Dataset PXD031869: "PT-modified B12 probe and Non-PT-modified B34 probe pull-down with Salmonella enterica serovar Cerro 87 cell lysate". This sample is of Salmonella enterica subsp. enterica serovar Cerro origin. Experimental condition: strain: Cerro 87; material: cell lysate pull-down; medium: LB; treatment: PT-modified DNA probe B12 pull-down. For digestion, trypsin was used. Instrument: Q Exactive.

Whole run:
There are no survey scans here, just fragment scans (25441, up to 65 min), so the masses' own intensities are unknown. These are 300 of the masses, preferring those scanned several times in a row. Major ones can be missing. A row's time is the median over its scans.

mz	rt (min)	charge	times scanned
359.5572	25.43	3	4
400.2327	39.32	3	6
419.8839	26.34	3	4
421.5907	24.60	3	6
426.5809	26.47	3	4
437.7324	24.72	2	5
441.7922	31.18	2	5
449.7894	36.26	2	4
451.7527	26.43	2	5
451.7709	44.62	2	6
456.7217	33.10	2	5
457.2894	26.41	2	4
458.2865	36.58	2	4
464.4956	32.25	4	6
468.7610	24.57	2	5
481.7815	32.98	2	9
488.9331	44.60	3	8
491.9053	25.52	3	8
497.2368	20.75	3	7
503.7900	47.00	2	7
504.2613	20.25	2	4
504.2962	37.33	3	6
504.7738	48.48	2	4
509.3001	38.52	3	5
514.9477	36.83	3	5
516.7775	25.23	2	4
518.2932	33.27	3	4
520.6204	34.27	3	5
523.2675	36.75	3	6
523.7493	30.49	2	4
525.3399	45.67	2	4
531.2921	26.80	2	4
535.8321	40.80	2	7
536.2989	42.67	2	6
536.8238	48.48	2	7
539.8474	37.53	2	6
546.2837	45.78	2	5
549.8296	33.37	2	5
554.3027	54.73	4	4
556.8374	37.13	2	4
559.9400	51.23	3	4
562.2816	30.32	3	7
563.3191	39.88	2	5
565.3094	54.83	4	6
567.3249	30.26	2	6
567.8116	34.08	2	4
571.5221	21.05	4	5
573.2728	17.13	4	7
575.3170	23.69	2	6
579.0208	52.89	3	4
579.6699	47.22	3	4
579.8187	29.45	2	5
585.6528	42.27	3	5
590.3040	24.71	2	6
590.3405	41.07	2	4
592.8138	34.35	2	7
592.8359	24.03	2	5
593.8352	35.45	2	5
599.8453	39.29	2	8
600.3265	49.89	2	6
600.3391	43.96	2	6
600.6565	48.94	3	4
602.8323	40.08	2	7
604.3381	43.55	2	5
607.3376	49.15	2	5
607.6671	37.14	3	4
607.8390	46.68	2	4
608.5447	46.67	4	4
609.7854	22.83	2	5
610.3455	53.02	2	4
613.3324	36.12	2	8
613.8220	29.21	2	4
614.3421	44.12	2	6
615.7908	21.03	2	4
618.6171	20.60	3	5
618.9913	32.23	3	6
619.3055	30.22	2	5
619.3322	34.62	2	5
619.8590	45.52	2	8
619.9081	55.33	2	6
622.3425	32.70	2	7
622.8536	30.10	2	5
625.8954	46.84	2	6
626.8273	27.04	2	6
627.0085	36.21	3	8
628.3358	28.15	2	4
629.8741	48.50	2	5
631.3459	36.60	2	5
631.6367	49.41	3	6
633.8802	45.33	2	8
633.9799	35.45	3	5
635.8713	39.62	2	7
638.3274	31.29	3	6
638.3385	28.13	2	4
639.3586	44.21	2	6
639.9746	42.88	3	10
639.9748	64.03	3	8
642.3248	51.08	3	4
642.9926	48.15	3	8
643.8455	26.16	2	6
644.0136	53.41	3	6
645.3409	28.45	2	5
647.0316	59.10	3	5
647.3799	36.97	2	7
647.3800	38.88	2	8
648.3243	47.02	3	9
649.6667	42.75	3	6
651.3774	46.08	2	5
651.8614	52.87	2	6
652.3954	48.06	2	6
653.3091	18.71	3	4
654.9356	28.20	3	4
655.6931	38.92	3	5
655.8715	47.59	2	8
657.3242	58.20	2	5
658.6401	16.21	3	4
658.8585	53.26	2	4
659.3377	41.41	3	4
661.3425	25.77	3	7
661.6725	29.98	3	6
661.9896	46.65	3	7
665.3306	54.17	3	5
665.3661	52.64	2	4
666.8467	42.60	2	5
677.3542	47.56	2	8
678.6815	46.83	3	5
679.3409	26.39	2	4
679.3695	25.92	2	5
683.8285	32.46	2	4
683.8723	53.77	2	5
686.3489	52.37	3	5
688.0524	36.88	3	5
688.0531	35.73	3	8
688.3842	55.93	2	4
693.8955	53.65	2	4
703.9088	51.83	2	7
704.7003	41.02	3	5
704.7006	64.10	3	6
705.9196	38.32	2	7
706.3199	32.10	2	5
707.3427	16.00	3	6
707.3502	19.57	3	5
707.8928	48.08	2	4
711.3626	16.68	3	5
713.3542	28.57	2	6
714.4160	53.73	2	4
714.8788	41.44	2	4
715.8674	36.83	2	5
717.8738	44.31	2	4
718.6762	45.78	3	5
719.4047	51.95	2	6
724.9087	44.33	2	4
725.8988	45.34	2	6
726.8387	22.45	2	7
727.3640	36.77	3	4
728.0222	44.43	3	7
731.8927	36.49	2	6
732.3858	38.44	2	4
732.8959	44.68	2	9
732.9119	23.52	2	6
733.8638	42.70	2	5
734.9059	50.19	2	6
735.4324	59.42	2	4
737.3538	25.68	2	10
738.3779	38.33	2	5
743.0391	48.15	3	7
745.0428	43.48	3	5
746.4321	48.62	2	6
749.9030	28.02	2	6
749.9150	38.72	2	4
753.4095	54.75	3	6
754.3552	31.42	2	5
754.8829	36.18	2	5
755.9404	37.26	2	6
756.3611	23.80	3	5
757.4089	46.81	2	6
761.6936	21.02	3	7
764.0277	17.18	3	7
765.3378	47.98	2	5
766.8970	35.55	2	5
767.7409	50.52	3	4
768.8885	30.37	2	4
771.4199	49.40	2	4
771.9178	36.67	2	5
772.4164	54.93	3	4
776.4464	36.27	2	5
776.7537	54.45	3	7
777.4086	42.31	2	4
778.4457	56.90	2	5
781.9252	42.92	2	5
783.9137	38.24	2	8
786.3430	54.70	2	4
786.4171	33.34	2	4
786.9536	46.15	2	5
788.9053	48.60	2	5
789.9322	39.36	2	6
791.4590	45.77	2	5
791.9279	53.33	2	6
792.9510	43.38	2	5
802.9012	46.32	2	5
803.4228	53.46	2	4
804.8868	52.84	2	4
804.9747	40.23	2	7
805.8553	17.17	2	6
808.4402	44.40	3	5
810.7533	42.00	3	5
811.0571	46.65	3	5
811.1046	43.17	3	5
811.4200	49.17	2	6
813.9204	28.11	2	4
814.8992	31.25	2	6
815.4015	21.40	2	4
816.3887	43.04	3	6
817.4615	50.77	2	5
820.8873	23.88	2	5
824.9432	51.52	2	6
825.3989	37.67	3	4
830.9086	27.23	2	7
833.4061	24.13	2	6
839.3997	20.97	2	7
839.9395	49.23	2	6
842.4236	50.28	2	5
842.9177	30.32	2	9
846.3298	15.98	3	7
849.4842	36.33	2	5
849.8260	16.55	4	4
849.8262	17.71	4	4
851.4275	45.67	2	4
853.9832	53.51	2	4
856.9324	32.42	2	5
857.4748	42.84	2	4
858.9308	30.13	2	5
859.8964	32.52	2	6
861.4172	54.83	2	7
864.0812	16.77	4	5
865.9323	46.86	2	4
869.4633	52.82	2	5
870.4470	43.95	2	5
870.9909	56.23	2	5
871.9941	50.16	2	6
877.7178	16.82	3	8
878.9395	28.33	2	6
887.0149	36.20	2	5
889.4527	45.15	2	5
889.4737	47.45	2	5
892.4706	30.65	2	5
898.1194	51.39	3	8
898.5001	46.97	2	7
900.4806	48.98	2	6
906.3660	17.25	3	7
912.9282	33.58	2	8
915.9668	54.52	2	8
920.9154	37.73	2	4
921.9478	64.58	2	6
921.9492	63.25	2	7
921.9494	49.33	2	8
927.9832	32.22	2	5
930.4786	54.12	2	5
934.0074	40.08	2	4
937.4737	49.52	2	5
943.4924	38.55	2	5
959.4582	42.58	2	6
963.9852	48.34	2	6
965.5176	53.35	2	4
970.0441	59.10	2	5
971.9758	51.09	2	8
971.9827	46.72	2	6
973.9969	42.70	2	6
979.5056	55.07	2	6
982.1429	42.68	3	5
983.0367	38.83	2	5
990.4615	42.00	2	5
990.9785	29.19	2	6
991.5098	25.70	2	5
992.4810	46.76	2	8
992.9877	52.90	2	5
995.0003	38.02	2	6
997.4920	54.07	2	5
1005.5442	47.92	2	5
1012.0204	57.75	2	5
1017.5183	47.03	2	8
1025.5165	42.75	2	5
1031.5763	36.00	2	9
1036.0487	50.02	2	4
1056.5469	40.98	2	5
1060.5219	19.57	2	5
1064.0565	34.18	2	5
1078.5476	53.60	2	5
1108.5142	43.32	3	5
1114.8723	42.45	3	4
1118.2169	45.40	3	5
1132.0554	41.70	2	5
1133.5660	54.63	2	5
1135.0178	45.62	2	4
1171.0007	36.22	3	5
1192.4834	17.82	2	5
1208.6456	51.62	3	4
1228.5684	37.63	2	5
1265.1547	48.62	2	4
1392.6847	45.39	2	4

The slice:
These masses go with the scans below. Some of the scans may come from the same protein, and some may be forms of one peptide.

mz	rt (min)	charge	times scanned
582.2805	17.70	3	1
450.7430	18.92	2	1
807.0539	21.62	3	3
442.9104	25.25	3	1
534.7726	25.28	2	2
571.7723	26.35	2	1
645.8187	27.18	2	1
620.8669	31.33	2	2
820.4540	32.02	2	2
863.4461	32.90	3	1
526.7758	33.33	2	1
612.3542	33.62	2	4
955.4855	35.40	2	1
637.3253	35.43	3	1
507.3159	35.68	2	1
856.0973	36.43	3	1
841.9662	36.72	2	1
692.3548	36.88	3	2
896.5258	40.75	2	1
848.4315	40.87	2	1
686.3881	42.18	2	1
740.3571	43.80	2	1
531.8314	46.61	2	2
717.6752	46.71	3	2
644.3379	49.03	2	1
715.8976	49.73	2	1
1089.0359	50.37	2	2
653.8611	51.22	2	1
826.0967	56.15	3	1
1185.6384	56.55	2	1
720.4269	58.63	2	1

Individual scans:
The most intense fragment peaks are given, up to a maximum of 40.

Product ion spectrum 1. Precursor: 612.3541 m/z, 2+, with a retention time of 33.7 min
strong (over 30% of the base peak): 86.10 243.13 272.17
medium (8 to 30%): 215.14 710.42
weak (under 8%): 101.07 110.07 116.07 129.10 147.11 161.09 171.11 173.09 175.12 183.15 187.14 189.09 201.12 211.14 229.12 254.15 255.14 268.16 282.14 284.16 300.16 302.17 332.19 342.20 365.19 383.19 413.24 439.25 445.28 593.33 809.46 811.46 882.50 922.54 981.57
Explained peaks:
  175.12 y1
  272.17 y2
  710.42 y6
  811.46 y7
  882.50 y8
  981.57 y9
  243.13 b2
  342.20 b3
  413.24 b4
  255.14 y2-NH3
  593.33 b6-H2O
  215.14 a2
  171.11 VA internal
  173.09 AT internal
  183.15 PI-CO internal
  201.12 EV-CO internal
  211.14 PI internal
  229.12 EV internal
  282.14 EVA-H2O internal
  300.16 EVA internal
  439.25 PILD internal
  86.10 L/I immonium
Proposed peptides:
1. IEVATPILDPR: 99%
From: Polyphosphate kinase (ppk, O86090)

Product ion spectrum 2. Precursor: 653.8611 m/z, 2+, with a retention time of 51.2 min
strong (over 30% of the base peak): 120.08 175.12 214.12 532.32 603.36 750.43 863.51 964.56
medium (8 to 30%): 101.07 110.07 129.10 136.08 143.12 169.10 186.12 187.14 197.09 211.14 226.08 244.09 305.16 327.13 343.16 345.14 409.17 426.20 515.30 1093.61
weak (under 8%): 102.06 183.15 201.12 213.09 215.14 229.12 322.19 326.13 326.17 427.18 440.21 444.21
Explained peaks:
  175.12 y1
  322.19 y2
  532.32 y4
  603.36 y5
  750.43 y6
  863.51 y7
  964.56 y8
  1093.61 y9
  214.12 b2
  343.16 b3
  444.21 b4
  305.16 y2-NH3
  515.30 y4-NH3
  197.09 b2-NH3
  326.13 b3-NH3
  426.20 b4-H2O
  427.18 b4-NH3
  186.12 a2
  169.10 AP internal
  183.15 PL-CO internal
  187.14 TL-CO internal
  211.14 PL internal
  215.14 TL internal
  226.08 NE-H2O internal
  244.09 NE internal
  327.13 NET-H2O internal
  345.14 NET internal
  102.06 E immonium
  120.08 F immonium
Proposed peptides:
1. VNETLFAPLFR: 99%
From: NAD(P)H-binding protein (A6E75_18375, A0A2T9QB00)

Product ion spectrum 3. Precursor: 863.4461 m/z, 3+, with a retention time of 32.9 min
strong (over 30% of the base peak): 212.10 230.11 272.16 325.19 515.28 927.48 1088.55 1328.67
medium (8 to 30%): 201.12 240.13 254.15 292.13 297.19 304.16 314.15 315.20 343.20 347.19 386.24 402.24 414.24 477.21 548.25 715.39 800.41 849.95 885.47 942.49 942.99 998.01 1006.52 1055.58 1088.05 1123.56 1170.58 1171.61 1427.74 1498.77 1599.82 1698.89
Explained peaks:
  347.19 y3
  515.28 y5
  715.39 y7
  927.48 y9
  1055.58 y10
  1328.67 y13
  1427.74 y14
  1498.77 y15
  1599.82 y16
  800.41 y16 2+
  1698.89 y17
  849.95 y17 2+
  885.47 y18 2+
  942.49 y19 2+
  1006.52 y20 2+
  1088.05 y21 2+
  1123.56 y22 2+
  230.11 b3
  343.20 b4
  414.24 b5
  998.01 y20-NH3 2+
  1171.61 y23-NH3 2+
  212.10 b3-H2O
  325.19 b4-H2O
  315.20 a4
  386.24 a5
  201.12 SL internal
  240.13 PAA internal
  254.15 ASL-H2O internal
  272.16 ASL internal
  292.13 YQ internal
  314.15 QNA internal
  477.21 AYQN internal
  942.99 y19 2+ iso1
  1088.55 y21 2+ iso1
Proposed peptides:
1. AASLAYQNAVTAVSADKPDSIPAAEK: 99%
From: Ancillary SecYEG translocon subunit (A6E75_03945, A0A2T9QCS3)

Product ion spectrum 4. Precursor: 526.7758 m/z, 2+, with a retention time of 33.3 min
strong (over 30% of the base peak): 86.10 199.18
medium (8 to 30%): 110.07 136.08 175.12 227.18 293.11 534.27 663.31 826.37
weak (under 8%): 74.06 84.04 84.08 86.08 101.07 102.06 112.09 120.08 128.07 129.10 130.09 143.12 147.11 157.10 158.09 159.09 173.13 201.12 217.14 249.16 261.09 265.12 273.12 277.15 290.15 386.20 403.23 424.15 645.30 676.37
Explained peaks:
  175.12 y1
  290.15 y2
  403.23 y3
  534.27 y4
  663.31 y5
  826.37 y6
  227.18 b2
  158.09 y1-NH3
  273.12 y2-NH3
  386.20 y3-NH3
  645.30 y5-H2O
  199.18 a2
  249.16 LY-CO internal
  261.09 EM internal
  265.12 YE-CO internal
  277.15 LY internal
  293.11 YE internal
  424.15 YEM internal
  84.04 E-H2O immonium
  86.10 L/I immonium
  102.06 E immonium
  112.09 R-NH3 immonium
  136.08 Y immonium
Proposed peptides:
1. LLYEMIDR: 99%
From: Polyphosphate kinase (ppk, O86090)

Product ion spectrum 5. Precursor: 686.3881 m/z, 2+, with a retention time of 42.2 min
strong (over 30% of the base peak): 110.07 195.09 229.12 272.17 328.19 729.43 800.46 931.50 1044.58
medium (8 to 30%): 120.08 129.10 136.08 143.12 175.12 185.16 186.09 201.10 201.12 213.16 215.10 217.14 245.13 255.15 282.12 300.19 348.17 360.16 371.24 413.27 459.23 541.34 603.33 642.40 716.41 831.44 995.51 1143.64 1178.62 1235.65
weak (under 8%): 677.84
Explained peaks: nothing assigned
Proposed peptides: not identified

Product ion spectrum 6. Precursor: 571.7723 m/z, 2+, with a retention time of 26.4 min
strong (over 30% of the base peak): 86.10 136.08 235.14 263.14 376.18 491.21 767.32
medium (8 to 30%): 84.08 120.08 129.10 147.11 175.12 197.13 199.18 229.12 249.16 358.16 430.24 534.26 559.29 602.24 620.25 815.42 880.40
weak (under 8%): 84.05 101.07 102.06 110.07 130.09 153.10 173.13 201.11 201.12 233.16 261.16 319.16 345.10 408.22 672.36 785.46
Explained peaks:
  147.11 y1
  319.16 y3
  376.18 y4
  491.21 y5
  620.25 y6
  767.32 y7
  880.40 y8
  263.14 b2
  129.10 y1-H2O
  130.09 y1-NH3
  602.24 y6-H2O
  235.14 a2
  233.16 IF-CO internal
  261.16 IF internal
  345.10 N(deam)GGD internal
  84.05 E-H2O immonium
  84.08 K-NH3 immonium
  86.10 L/I immonium
  102.06 E immonium
  120.08 F immonium
  136.08 Y immonium
Proposed peptides:
1. VYIFEN(deam)GGDK: 99%
From: Polyphosphate kinase (ppk, O86090)

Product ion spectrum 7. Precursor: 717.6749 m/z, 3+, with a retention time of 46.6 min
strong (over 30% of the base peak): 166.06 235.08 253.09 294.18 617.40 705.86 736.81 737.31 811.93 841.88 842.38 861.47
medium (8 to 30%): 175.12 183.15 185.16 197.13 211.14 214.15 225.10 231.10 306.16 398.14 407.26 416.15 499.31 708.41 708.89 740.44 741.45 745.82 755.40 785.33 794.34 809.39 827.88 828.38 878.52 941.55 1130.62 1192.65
Explained peaks: nothing assigned
Proposed peptides: no peptide assigned

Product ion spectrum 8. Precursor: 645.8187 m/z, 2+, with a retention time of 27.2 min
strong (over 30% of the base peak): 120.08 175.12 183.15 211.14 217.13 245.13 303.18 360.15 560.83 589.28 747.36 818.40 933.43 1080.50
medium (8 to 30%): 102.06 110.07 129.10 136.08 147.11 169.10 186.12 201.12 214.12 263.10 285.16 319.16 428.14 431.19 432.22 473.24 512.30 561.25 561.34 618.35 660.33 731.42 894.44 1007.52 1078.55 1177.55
Explained peaks:
  175.12 y1
  303.18 y2
  432.22 y3
  660.33 y5
  747.36 y6
  818.40 y7
  933.43 y8
  1080.50 y9
  1177.55 y10
  589.28 y10 2+
  211.14 b2
  473.24 b4
  183.15 a2
  217.13 PF-CO internal
  245.13 PF internal
  263.10 FD internal
  360.15 PFD internal
  431.19 PFDA internal
  102.06 E immonium
  120.08 F immonium
Proposed peptides:
1. LPFDASVEEQR: 99%
From: HTH-type transcriptional repressor CytR (cytR, A0A2T9Q579)

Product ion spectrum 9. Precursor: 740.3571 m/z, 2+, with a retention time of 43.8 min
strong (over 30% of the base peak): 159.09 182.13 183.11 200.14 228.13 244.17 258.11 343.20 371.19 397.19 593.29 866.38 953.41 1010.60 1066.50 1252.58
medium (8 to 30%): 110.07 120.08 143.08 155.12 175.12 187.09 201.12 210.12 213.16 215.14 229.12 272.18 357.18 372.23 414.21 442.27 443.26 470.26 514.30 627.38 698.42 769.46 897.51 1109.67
Explained peaks:
  175.12 y1
  593.29 y4
  866.38 y7
  953.41 y8
  1066.50 y9
  1252.58 y10
  228.13 b2
  414.21 b3
  210.12 b2-H2O
  397.19 b3-NH3
  200.14 a2
  183.11 LS-H2O internal
  201.12 LS internal
  159.09 W immonium
Proposed peptides:
1. QVWLSSADWMTR: 99%
From: Polyphosphate kinase (ppk, O86090)
Further peaks fit a co-eluting peptide: AADIVLQAAIAAGAPK [z=2] - b2 143.08, y2 244.17, b3 258.11, b4 371.19, y5 443.26, b5 470.26, y6 514.30, y7 627.38, y8 698.42, y9 769.46, y10 897.51, y11 1010.60, y12 1109.67

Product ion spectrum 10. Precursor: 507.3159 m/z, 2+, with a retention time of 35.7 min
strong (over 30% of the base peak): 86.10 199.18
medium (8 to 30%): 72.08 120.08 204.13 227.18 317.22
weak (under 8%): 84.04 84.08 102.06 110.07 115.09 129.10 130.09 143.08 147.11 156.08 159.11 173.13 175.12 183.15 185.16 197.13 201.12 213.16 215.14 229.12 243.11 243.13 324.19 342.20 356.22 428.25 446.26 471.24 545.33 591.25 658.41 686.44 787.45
Explained peaks:
  147.11 y1
  545.33 y5
  658.41 y6
  787.45 y7
  227.18 b2
  356.22 b3
  129.10 y1-H2O
  130.09 y1-NH3
  199.18 a2
  201.12 LD-CO internal
  215.14 LE-CO internal
  229.12 LD internal
  243.13 LE internal
  471.24 LELD internal
  84.04 E-H2O immonium
  84.08 K-NH3 immonium
  86.10 L/I immonium
  102.06 E immonium
Proposed peptides:
1. ILELDGLLK: 95%
From: sn-glycerol-3-phosphate import ATP-binding protein UgpC (ugpC, Q8ZLF4)

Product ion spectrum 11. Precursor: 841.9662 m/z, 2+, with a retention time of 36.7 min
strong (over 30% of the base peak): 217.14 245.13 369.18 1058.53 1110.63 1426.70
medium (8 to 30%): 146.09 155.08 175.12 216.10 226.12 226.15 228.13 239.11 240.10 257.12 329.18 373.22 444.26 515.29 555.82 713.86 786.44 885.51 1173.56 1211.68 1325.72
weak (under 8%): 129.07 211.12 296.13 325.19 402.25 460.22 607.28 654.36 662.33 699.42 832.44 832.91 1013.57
Explained peaks:
  175.12 y1
  373.22 y3
  444.26 y4
  515.29 y5
  699.42 y7
  786.44 y8
  885.51 y9
  1013.57 y10
  1110.63 y11
  555.82 y11 2+
  1211.68 y12
  1325.72 y13
  245.13 b2
  654.36 y13-H2O 2+
  217.14 a2
  216.10 NT internal
  226.12 PQ internal
  228.13 IN internal
  325.19 PQV internal
  329.18 INT internal
Proposed peptides:
1. MLINTPQVSAIAAPTR: 99%
From: NAD(P)H-binding protein (A6E75_18375, A0A2T9QB00)
Further peaks fit a co-eluting peptide: QQPGVDPEAVMEGVAR [z=2] - b2 257.12, y4 402.25, y6 662.33, y8 832.44, y10 1058.53, y11 1173.56, y14 1426.70

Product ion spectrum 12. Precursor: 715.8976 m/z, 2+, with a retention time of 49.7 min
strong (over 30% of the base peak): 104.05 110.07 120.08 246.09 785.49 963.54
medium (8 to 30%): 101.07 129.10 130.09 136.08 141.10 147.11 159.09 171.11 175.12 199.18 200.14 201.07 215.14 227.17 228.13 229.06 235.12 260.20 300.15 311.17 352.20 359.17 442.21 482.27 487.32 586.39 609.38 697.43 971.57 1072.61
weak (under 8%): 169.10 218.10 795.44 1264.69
Explained peaks:
  147.11 y1
  260.20 y2
  487.32 y5
  586.39 y6
  785.49 y8
  971.57 y9
  1072.61 y10
  246.09 b2
  359.17 b3
  129.10 y1-H2O
  130.09 y1-NH3
  697.43 y7-NH3
  229.06 b2-NH3
  442.21 b4-H2O
  218.10 a2
  171.11 GI internal
  199.18 IL-CO internal
  200.14 NL-CO internal
  215.14 LT internal
  227.17 IL internal
  228.13 NL internal
  101.07 Q immonium
  104.05 M immonium
  159.09 W immonium
Proposed peptides:
1. MNLTWAQVGGILK: 99%
From: Deoxyguanosinetriphosphate triphosphohydrolase (dgt, P40733)

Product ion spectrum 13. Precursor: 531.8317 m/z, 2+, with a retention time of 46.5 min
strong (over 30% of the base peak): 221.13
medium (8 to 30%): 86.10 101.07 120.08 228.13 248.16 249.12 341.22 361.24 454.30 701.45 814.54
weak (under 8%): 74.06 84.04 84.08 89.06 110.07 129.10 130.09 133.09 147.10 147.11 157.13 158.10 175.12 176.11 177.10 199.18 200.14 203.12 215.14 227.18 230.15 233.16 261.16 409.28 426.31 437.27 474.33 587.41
Explained peaks:
  147.11 y1
  248.16 y2
  361.24 y3
  474.33 y4
  587.41 y5
  701.45 y6
  814.54 y7
  249.12 b2
  129.10 y1-H2O
  130.09 y1-NH3
  230.15 y2-H2O
  74.06 a1
  221.13 a2
  199.18 LI-CO internal
  200.14 LN-CO internal
  215.14 IT internal
  227.18 LI internal
  228.13 LN internal
  233.16 FL-CO internal
  261.16 FL internal
  341.22 LNL internal
  454.30 LNLI internal
  84.08 K-NH3 immonium
  86.10 L/I immonium
  120.08 F immonium
Proposed peptides:
1. TFLNLIITK: 99%
From: HTH-type transcriptional repressor CytR (cytR, A0A2T9Q579)

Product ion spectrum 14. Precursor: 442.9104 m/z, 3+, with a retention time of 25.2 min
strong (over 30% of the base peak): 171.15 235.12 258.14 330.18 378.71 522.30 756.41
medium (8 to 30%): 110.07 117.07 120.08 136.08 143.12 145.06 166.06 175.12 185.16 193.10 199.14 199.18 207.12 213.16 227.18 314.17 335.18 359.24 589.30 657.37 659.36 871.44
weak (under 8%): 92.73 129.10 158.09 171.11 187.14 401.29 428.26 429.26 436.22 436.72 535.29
Explained peaks:
  175.12 y1
  359.24 y3
  522.30 y4
  659.36 y5
  330.18 y5 2+
  756.41 y6
  378.71 y6 2+
  871.44 y7
  436.22 y7 2+
  535.29 y9 2+
  145.06 b2
  258.14 b3
  158.09 y1-NH3
  117.07 a2
  143.12 GI-CO internal
  171.11 GI internal
  171.15 VV-CO internal
  185.16 IV-CO internal
  199.14 VV internal
  207.12 PH-CO internal
  213.16 IV internal
  235.12 PH internal
  314.17 VVD internal
  110.07 H immonium
  136.08 Y immonium
  436.72 y7 2+ iso1
Proposed peptides:
1. SGIVVDPHYIAR: 99%
From: HTH-type transcriptional repressor CytR (cytR, A0A2T9Q579)

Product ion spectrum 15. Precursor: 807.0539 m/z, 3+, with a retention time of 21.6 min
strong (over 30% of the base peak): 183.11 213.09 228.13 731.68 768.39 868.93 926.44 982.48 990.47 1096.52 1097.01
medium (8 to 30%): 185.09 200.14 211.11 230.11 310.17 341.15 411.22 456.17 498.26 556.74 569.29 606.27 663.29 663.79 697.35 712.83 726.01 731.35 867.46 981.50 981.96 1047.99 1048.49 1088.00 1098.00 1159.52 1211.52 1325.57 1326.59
Explained peaks: nothing assigned
Proposed peptides: none found

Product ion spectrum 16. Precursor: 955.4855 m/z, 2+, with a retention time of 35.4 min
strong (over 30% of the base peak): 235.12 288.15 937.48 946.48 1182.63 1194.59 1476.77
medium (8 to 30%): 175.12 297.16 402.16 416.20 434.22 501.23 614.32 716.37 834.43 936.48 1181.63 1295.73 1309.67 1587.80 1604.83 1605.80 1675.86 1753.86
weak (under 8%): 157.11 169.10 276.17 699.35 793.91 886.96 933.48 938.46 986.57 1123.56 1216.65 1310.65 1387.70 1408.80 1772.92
Explained peaks:
  175.12 y1
  1194.59 y10
  1753.86 y15
  716.37 b6
  1123.56 b9
  1309.67 b11
  157.11 y1-H2O
  699.35 b6-NH3
  946.48 p-H2O 2+
Proposed peptides:
1. RPVTFDYLMVSPQNSR: 85%
From: Polyphosphate kinase (ppk, O86090)

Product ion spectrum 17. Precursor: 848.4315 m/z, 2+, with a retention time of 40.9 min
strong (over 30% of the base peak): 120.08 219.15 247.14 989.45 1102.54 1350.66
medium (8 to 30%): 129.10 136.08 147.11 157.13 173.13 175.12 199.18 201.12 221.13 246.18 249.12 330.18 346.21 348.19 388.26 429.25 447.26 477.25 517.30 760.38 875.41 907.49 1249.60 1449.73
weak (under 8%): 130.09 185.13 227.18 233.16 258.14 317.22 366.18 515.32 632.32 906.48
Explained peaks:
  147.11 y1
  246.18 y2
  317.22 y3
  388.26 y4
  517.30 y5
  632.32 y6
  760.38 y7
  875.41 y8
  989.45 y9
  1102.54 y10
  1249.60 y11
  1350.66 y12
  1449.73 y13
  247.14 b2
  346.21 b3
  447.26 b4
  129.10 y1-H2O
  130.09 y1-NH3
  429.25 b4-H2O
  219.15 a2
  173.13 VT-CO internal
  201.12 VT internal
  221.13 TF-CO internal
  249.12 TF internal
  330.18 FVT-H2O internal
  348.19 FVT internal
  120.08 F immonium
Proposed peptides:
1. VFVTFLNDQDEAAVK: 99%
From: Ribosome-binding factor A (rbfA, Q8Z3H8)

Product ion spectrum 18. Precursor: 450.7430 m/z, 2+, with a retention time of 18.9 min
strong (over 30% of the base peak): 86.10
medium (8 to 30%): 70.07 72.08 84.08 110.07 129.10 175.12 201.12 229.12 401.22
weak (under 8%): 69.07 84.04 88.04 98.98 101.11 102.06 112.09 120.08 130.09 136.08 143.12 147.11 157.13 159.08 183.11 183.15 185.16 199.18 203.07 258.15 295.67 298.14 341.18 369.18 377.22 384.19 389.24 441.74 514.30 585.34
Explained peaks:
  175.12 y1
  401.22 y3
  514.30 y4
  585.34 y5
  201.12 b2
  384.19 y3-NH3
  183.11 b2-H2O
  298.14 b3-H2O
  369.18 b4-H2O
  441.74 p-H2O 2+
  70.07 P immonium
  72.08 V immonium
  84.04 E-H2O immonium
  86.10 L/I immonium
  88.04 D immonium
  102.06 E immonium
  112.09 R-NH3 immonium
Proposed peptides:
1. VTDAIPER: 99%
From: Uncharacterized protein (AXN14_13515, A0A3R0LDW0)

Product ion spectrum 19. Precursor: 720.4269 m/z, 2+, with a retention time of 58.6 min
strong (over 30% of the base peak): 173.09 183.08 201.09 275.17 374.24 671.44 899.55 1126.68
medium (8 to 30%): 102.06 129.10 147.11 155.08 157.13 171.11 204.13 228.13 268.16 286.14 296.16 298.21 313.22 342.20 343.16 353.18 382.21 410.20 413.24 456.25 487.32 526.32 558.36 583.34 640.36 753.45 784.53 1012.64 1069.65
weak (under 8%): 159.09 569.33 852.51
Explained peaks:
  147.11 y1
  204.13 y2
  275.17 y3
  374.24 y4
  487.32 y5
  558.36 y6
  671.44 y7
  784.53 y8
  899.55 y9
  1012.64 y10
  1069.65 y11
  1126.68 y12
  201.09 b2
  129.10 y1-H2O
  183.08 b2-H2O
  296.16 b3-H2O
  353.18 b4-H2O
  410.20 b5-H2O
  102.06 a1
  173.09 a2
  171.11 LG internal
  228.13 LGG internal
  286.14 GLD internal
  298.21 ILA internal
  342.20 LDI internal
  343.16 GGLD internal
  413.24 DILA internal
Proposed peptides:
1. EALGGLDILALVAGK: 99%
From: Uncharacterized oxidoreductase YghA (A6E75_08695, A0A2T9QBE2)

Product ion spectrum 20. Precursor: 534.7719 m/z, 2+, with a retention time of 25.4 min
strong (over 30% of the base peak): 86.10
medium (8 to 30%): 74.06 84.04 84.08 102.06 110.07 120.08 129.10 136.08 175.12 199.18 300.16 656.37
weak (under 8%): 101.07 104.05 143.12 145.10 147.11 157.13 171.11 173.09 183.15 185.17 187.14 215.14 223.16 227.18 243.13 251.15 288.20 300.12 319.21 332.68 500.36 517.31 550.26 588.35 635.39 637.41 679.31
Against scan 4, this peptide measures about 15.99 Da heavier. Shared peaks include scan 4's b2 and y1. Shifted by that mass: scan 4's y4 to 550.26, y5 to 679.31.
Explained peaks:
  175.12 y1
  550.26 y4
  679.31 y5
  227.18 b2
  199.18 a2
  84.04 E-H2O immonium
  86.10 L/I immonium
  102.06 E immonium
  104.05 M immonium
  136.08 Y immonium
Proposed peptides:
1. LLYEM(ox)IDR: 95%
From: Polyphosphate kinase (ppk, O86090)

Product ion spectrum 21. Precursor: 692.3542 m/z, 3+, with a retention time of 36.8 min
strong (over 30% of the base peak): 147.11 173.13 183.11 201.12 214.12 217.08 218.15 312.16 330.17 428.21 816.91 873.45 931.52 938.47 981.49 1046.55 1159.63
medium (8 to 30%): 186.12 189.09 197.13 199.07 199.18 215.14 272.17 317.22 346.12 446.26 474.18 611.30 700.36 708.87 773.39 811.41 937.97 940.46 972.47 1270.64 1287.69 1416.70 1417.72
Explained peaks:
  147.11 y1
  218.15 y2
  317.22 y3
  446.26 y4
  931.52 y8
  1046.55 y9
  1159.63 y10
  1287.69 y11
  708.87 y12 2+
  773.39 y13 2+
  816.91 y14 2+
  873.45 y15 2+
  937.97 y16 2+
  981.49 y17 2+
  201.12 b2
  330.17 b3
  700.36 y6-NH3
  972.47 y17-H2O 2+
  183.11 b2-H2O
  312.16 b3-H2O
  173.13 a2
  189.09 SE-CO internal
  197.13 TL-H2O internal
  199.07 SE-H2O internal
  215.14 TL internal
  217.08 SE internal
  346.12 SEE internal
  474.18 SEEQ internal
  938.47 y16 2+ iso1
Proposed peptides:
1. ISELSEEQIDTLRDEVAK: 99%
From: Small ribosomal subunit protein uS13 (rpsM, Q8ZLM1)

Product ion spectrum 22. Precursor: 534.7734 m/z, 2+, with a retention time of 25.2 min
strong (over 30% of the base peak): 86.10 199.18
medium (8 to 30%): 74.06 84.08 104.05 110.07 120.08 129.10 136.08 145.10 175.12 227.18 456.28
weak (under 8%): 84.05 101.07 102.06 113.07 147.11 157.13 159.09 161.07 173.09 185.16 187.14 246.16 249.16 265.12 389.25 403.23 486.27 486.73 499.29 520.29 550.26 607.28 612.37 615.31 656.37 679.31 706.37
The same precursor as scan 20 and at about the same time. Shared peaks include scan 20's b2, y1, y4 and y5.
Explained peaks:
  175.12 y1
  403.23 y3
  550.26 y4
  679.31 y5
  227.18 b2
  486.27 y4-CH4SO
  615.31 y5-CH4SO
  199.18 a2
  84.05 E-H2O immonium
  86.10 L/I immonium
  102.06 E immonium
  104.05 M immonium
  136.08 Y immonium
Proposed peptides:
1. LLYEM(ox)IDR: 99%
From: Polyphosphate kinase (ppk, O86090)

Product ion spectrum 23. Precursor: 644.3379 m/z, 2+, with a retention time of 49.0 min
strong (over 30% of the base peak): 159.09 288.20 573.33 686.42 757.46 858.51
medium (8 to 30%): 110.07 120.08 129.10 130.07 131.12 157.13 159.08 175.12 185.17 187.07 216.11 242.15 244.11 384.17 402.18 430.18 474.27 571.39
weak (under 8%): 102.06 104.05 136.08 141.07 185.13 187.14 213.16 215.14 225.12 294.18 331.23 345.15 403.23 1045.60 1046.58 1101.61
Explained peaks:
  175.12 y1
  288.20 y2
  403.23 y3
  474.27 y4
  573.33 y5
  686.42 y6
  757.46 y7
  858.51 y8
  1101.61 y10
  187.07 b2
  430.18 b4
  159.08 a2
  402.18 a4
  157.13 AI-CO internal
  185.13 AI internal
  185.17 IV-CO internal
  213.16 IV internal
  102.06 E immonium
  159.09 W immonium
Proposed peptides:
1. GEGWTAIVADLR: 99%
From: Ancillary SecYEG translocon subunit (A6E75_03945, A0A2T9QCS3)

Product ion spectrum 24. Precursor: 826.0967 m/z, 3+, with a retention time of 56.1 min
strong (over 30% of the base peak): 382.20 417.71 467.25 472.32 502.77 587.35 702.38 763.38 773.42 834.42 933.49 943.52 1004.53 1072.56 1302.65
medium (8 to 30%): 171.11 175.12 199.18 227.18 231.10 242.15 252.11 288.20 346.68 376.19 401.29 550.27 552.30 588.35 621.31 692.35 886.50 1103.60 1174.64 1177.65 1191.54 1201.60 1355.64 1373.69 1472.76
Explained peaks:
  175.12 y1
  288.20 y2
  401.29 y3
  472.32 y4
  587.35 y5
  702.38 y6
  773.42 y7
  886.50 y8
  943.52 y9
  1072.56 y10
  1201.60 y11
  1302.65 y12
  1373.69 y13
  1472.76 y14
  252.11 b2
  550.27 b5
  621.31 b6
  692.35 b7
  346.68 b7 2+
  763.38 b8
  382.20 b8 2+
  834.42 b9
  417.71 b9 2+
  933.49 b10
  467.25 b10 2+
  1004.53 b11
  502.77 b11 2+
  1103.60 b12
  552.30 b12 2+
  1174.64 b13
  171.11 AV internal
  199.18 IL-CO internal
  227.18 IL internal
  231.10 TE internal
  242.15 AAV internal
Proposed peptides:
1. HNALNAAAAVAVATEEGIADDAILR: 99%
From: UDP-N-acetylmuramate--L-alanine ligase (murC, Q8ZRU2)

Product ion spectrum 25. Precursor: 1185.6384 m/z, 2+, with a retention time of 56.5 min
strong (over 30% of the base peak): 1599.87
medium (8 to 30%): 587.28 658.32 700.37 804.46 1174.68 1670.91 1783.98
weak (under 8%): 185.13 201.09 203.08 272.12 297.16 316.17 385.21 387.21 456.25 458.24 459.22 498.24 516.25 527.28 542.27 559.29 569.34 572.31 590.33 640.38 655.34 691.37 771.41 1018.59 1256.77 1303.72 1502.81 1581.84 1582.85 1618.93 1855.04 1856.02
Explained peaks:
  590.33 y5
  691.37 y6
  804.46 y7
  1018.59 y9
  1174.68 y11
  1303.72 y12
  1502.81 y14
  1599.87 y15
  1670.91 y16
  1783.98 y17
  1855.04 y18
  203.08 b2
  316.17 b3
  387.21 b4
  516.25 b5
  587.28 b6
  700.37 b7
  771.41 b8
  572.31 y5-H2O
  1581.84 y15-H2O
  1582.85 y15-NH3
  498.24 b5-H2O
  559.29 a6
  185.13 LA internal
  201.09 AE internal
  272.12 AEA internal
  297.16 PAQ internal
  385.21 LAEA internal
Proposed peptides:
1. AMLAEALAPAQEGVTILTSSQLR: 99%
From: NAD(P)H-binding protein (A6E75_18375, A0A2T9QB00)

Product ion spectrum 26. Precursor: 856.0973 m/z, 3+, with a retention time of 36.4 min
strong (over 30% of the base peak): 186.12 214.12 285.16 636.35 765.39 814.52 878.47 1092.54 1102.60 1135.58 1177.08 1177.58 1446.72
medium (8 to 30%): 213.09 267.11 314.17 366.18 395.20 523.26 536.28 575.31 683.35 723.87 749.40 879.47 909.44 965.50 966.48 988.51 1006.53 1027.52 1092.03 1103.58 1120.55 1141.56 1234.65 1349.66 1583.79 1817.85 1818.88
Explained peaks:
  395.20 y3
  523.26 y4
  636.35 y5
  765.39 y6
  878.47 y7
  1006.53 y8
  1135.58 y9
  1234.65 y10
  1349.66 y11
  1446.72 y12
  723.87 y12 2+
  1583.79 y13
  909.44 y15 2+
  1027.52 y17 2+
  1092.03 y18 2+
  1141.56 y19 2+
  1177.08 y20 2+
  214.12 b2
  285.16 b3
  749.40 b7
  1120.55 b10
  988.51 y8-H2O
  186.12 a2
  213.09 PD internal
  267.11 EH internal
  366.18 VEH internal
  1177.58 y20 2+ iso1
Proposed peptides:
1. NVAVEHVFSHPDVEQLELQGYR: 99%
From: Deoxyguanosinetriphosphate triphosphohydrolase (dgt, P40733)

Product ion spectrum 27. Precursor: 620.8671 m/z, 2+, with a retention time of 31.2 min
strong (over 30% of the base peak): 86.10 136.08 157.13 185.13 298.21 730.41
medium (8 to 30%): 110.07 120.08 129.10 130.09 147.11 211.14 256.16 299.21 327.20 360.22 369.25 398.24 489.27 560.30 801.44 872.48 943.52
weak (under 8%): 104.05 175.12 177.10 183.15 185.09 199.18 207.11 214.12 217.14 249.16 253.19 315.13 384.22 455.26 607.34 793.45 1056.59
Explained peaks:
  147.11 y1
  360.22 y3
  489.27 y4
  560.30 y5
  730.41 y7
  801.44 y8
  872.48 y9
  943.52 y10
  1056.59 y11
  185.13 b2
  298.21 b3
  369.25 b4
  129.10 y1-H2O
  130.09 y1-NH3
  157.13 a2
  214.12 NV internal
  256.16 LAA internal
  315.13 AEN internal
  327.20 LAAA internal
  86.10 L/I immonium
Proposed peptides:
1. AILAAAGIAENVK: 99%
From: Small ribosomal subunit protein uS13 (rpsM, Q8ZLM1)

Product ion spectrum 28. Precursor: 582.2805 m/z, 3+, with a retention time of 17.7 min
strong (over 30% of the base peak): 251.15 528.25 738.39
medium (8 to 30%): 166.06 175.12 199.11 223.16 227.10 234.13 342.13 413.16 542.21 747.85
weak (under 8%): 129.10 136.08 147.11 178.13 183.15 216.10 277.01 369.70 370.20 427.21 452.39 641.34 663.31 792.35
Explained peaks:
  175.12 y1
  427.21 y3
  528.25 y4
  641.34 y5
  738.39 y6
  369.70 y6 2+
  747.85 y13 2+
  251.15 b2
  663.31 b6
  792.35 b7
  223.16 a2
  199.11 PE-CO internal
  216.10 SQ internal
  227.10 PE internal
  342.13 PED internal
  413.16 PEDA internal
  542.21 PEDAE internal
Proposed peptides:
1. LHPEDAESQPLTHDR: 99%
From: Deoxyguanosinetriphosphate triphosphohydrolase (dgt, P40733)

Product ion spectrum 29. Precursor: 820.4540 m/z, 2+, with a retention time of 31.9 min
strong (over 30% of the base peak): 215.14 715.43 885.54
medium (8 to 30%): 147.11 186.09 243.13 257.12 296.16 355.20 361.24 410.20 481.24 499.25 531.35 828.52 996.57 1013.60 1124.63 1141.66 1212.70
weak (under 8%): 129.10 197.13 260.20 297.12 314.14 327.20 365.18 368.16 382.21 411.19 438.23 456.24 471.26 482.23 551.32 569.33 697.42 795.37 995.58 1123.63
Explained peaks:
  147.11 y1
  260.20 y2
  361.24 y3
  531.35 y5
  715.43 y7
  828.52 y8
  885.54 y9
  1013.60 y10
  1141.66 y11
  1212.70 y12
  243.13 b2
  499.25 b5
  129.10 y1-H2O
  697.42 y7-H2O
  995.58 y10-H2O
  996.57 y10-NH3
  1124.63 y11-NH3
  296.16 b3-H2O
  410.20 b4-H2O
  411.19 b4-NH3
  481.24 b5-H2O
  795.37 b8-NH3
  215.14 a2
  471.26 a5
  186.09 AN internal
  257.12 QQ internal
  314.14 NAQ internal
  355.20 GLPS internal
  456.24 PSGIT internal
  569.33 PSGITL internal
Proposed peptides:
1. EIANAQQGLPSGITLK: 99%
From: Polyphosphate kinase (ppk, O86090)

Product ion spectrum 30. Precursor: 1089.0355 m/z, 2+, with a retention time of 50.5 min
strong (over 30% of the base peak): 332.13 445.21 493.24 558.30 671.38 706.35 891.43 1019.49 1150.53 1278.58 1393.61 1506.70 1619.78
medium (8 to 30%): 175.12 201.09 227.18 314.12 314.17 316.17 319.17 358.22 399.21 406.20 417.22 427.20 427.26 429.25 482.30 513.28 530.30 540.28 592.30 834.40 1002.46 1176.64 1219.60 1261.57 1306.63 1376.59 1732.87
Explained peaks:
  175.12 y1
  319.17 y3
  406.20 y4
  493.24 y5
  592.30 y6
  706.35 y7
  834.40 y8
  891.43 y9
  1019.49 y10
  1150.53 y11
  1278.58 y12
  1393.61 y13
  1506.70 y14
  1619.78 y15
  1732.87 y16
  201.09 b2
  332.13 b3
  445.21 b4
  558.30 b5
  671.38 b6
  1002.46 y10-NH3
  1261.57 y12-NH3
  1376.59 y13-NH3
  314.12 b3-H2O
  427.20 b4-H2O
  417.22 a4
  530.30 a5
  227.18 LL internal
  316.17 AML internal
  358.22 MLL internal
  429.25 AMLL internal
Proposed peptides:
1. EAMLLLLDQMQGQNVSSGSR: 99%
From: HTH-type transcriptional repressor CytR (cytR, A0A2T9Q579)

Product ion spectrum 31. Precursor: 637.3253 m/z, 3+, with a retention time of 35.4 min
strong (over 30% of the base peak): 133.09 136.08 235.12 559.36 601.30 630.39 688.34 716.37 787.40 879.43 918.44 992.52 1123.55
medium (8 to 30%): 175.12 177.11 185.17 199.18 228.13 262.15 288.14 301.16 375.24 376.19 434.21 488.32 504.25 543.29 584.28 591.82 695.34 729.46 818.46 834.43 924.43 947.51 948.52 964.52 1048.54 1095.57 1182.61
The same neutral mass as scan 16, at another charge and at about the same time. Shared peaks include that scan's b6, b9 and y1.
Explained peaks:
  175.12 y1
  262.15 y2
  376.19 y3
  504.25 y4
  601.30 y5
  301.16 y5 2+
  688.34 y6
  787.40 y7
  918.44 y8
  716.37 b6
  879.43 b7
  992.52 b8
  1123.55 b9
  584.28 y5-NH3
  695.34 b12-NH3 2+
  964.52 a8
  1095.57 a9
  136.08 Y immonium
Proposed peptides:
1. RPVTFDYLMVSPQNSR: 99%
From: Polyphosphate kinase (ppk, O86090)

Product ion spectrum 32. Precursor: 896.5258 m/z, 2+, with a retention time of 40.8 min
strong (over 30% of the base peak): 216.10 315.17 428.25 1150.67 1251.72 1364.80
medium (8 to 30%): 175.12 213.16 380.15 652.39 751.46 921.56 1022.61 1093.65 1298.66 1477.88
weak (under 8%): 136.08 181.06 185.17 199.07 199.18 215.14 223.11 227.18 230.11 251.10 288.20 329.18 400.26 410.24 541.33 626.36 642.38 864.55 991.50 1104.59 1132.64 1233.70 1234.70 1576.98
Explained peaks:
  175.12 y1
  288.20 y2
  652.39 y6
  751.46 y7
  864.55 y8
  921.56 y9
  1022.61 y10
  1093.65 y11
  1150.67 y12
  1251.72 y13
  626.36 y13 2+
  1364.80 y14
  1477.88 y15
  216.10 b2
  315.17 b3
  428.25 b4
  541.33 b5
  642.38 b6
  1233.70 y13-H2O
  1234.70 y13-NH3
  199.07 b2-NH3
  410.24 b4-H2O
  400.26 a4
  185.17 VL-CO internal
  199.18 LI-CO internal
  213.16 VL internal
  215.14 IT internal
  227.18 LI internal
  230.11 TGA internal
Proposed peptides:
1. SQVLITGATGLVGGHLLR: 99%
From: NAD(P)H-binding protein (A6E75_18375, A0A2T9QB00)

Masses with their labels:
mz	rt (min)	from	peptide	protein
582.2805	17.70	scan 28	LHPEDAESQPLTHDR	dgt
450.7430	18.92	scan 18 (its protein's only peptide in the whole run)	VTDAIPER	Uncharacterized protein (A0A3R0LDW0) (rests on one peptide)
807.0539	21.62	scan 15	unassigned	-
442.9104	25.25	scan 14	SGIVVDPHYIAR	cytR
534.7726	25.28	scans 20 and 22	LLYEM(ox)IDR	ppk
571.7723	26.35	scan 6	VYIFEN(deam)GGDK	ppk
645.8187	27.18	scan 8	LPFDASVEEQR	cytR
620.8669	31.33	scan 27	AILAAAGIAENVK	rpsM
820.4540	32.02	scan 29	EIANAQQGLPSGITLK	ppk
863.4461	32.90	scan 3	AASLAYQNAVTAVSADKPDSIPAAEK	Ancillary SecYEG translocon subunit (A0A2T9QCS3)
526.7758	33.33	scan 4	LLYEMIDR	ppk
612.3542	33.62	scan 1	IEVATPILDPR	ppk
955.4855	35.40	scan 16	RPVTFDYLMVSPQNSR	ppk
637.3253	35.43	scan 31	RPVTFDYLMVSPQNSR	ppk
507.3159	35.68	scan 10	ILELDGLLK	ugpC
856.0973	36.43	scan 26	NVAVEHVFSHPDVEQLELQGYR	dgt
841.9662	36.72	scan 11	MLINTPQVSAIAAPTR	NAD(P)H-binding protein (A0A2T9QB00)
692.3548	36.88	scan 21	ISELSEEQIDTLRDEVAK	rpsM
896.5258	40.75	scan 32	SQVLITGATGLVGGHLLR	NAD(P)H-binding protein (A0A2T9QB00)
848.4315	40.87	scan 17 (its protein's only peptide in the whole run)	VFVTFLNDQDEAAVK	rbfA (rests on one peptide)
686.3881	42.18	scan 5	unassigned	-
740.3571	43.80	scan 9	QVWLSSADWMTR	ppk
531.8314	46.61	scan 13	TFLNLIITK	cytR
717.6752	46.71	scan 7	unassigned	-
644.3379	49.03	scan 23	GEGWTAIVADLR	Ancillary SecYEG translocon subunit (A0A2T9QCS3)
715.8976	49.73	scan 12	MNLTWAQVGGILK	dgt
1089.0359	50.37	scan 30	EAMLLLLDQMQGQNVSSGSR	cytR
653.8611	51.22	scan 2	VNETLFAPLFR	NAD(P)H-binding protein (A0A2T9QB00)
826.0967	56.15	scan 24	HNALNAAAAVAVATEEGIADDAILR	murC
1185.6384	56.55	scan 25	AMLAEALAPAQEGVTILTSSQLR	NAD(P)H-binding protein (A0A2T9QB00)
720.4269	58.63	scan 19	EALGGLDILALVAGK	Uncharacterized oxidoreductase YghA (A0A2T9QBE2)

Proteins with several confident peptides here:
- Scans 1, 4, 6, 9, 16, 20, 22, 29 and 31: 6 peptides of Polyphosphate kinase (ppk, O86090). These scans cover residues 496-511, 513-536, 595-616 and 622-632 of its 688 residues.
- Scans 2, 11, 25 and 32: 4 peptides of NAD(P)H-binding protein (A6E75_18375, A0A2T9QB00). These scans cover residues 2-35, 158-168 and 185-207 of its 211 residues.
- Scans 3 and 23: 2 peptides of Ancillary SecYEG translocon subunit (A6E75_03945, A0A2T9QCS3). These scans cover residues 52-77 and 153-164 of its 206 residues.
- Scans 8, 13, 14 and 30: 4 peptides of HTH-type transcriptional repressor CytR (cytR, A0A2T9Q579). These scans cover residues 114-122, 134-144, 213-224 and 306-325 of its 341 residues.
- Scans 12, 26 and 28: 3 peptides of Deoxyguanosinetriphosphate triphosphohydrolase (dgt, P40733). These scans cover residues 140-154, 199-211 and 384-405 of its 505 residues.
- Scans 21 and 27: 2 peptides of Small ribosomal subunit protein uS13 (rpsM, Q8ZLM1). These scans cover residues 32-62 of its 118 residues.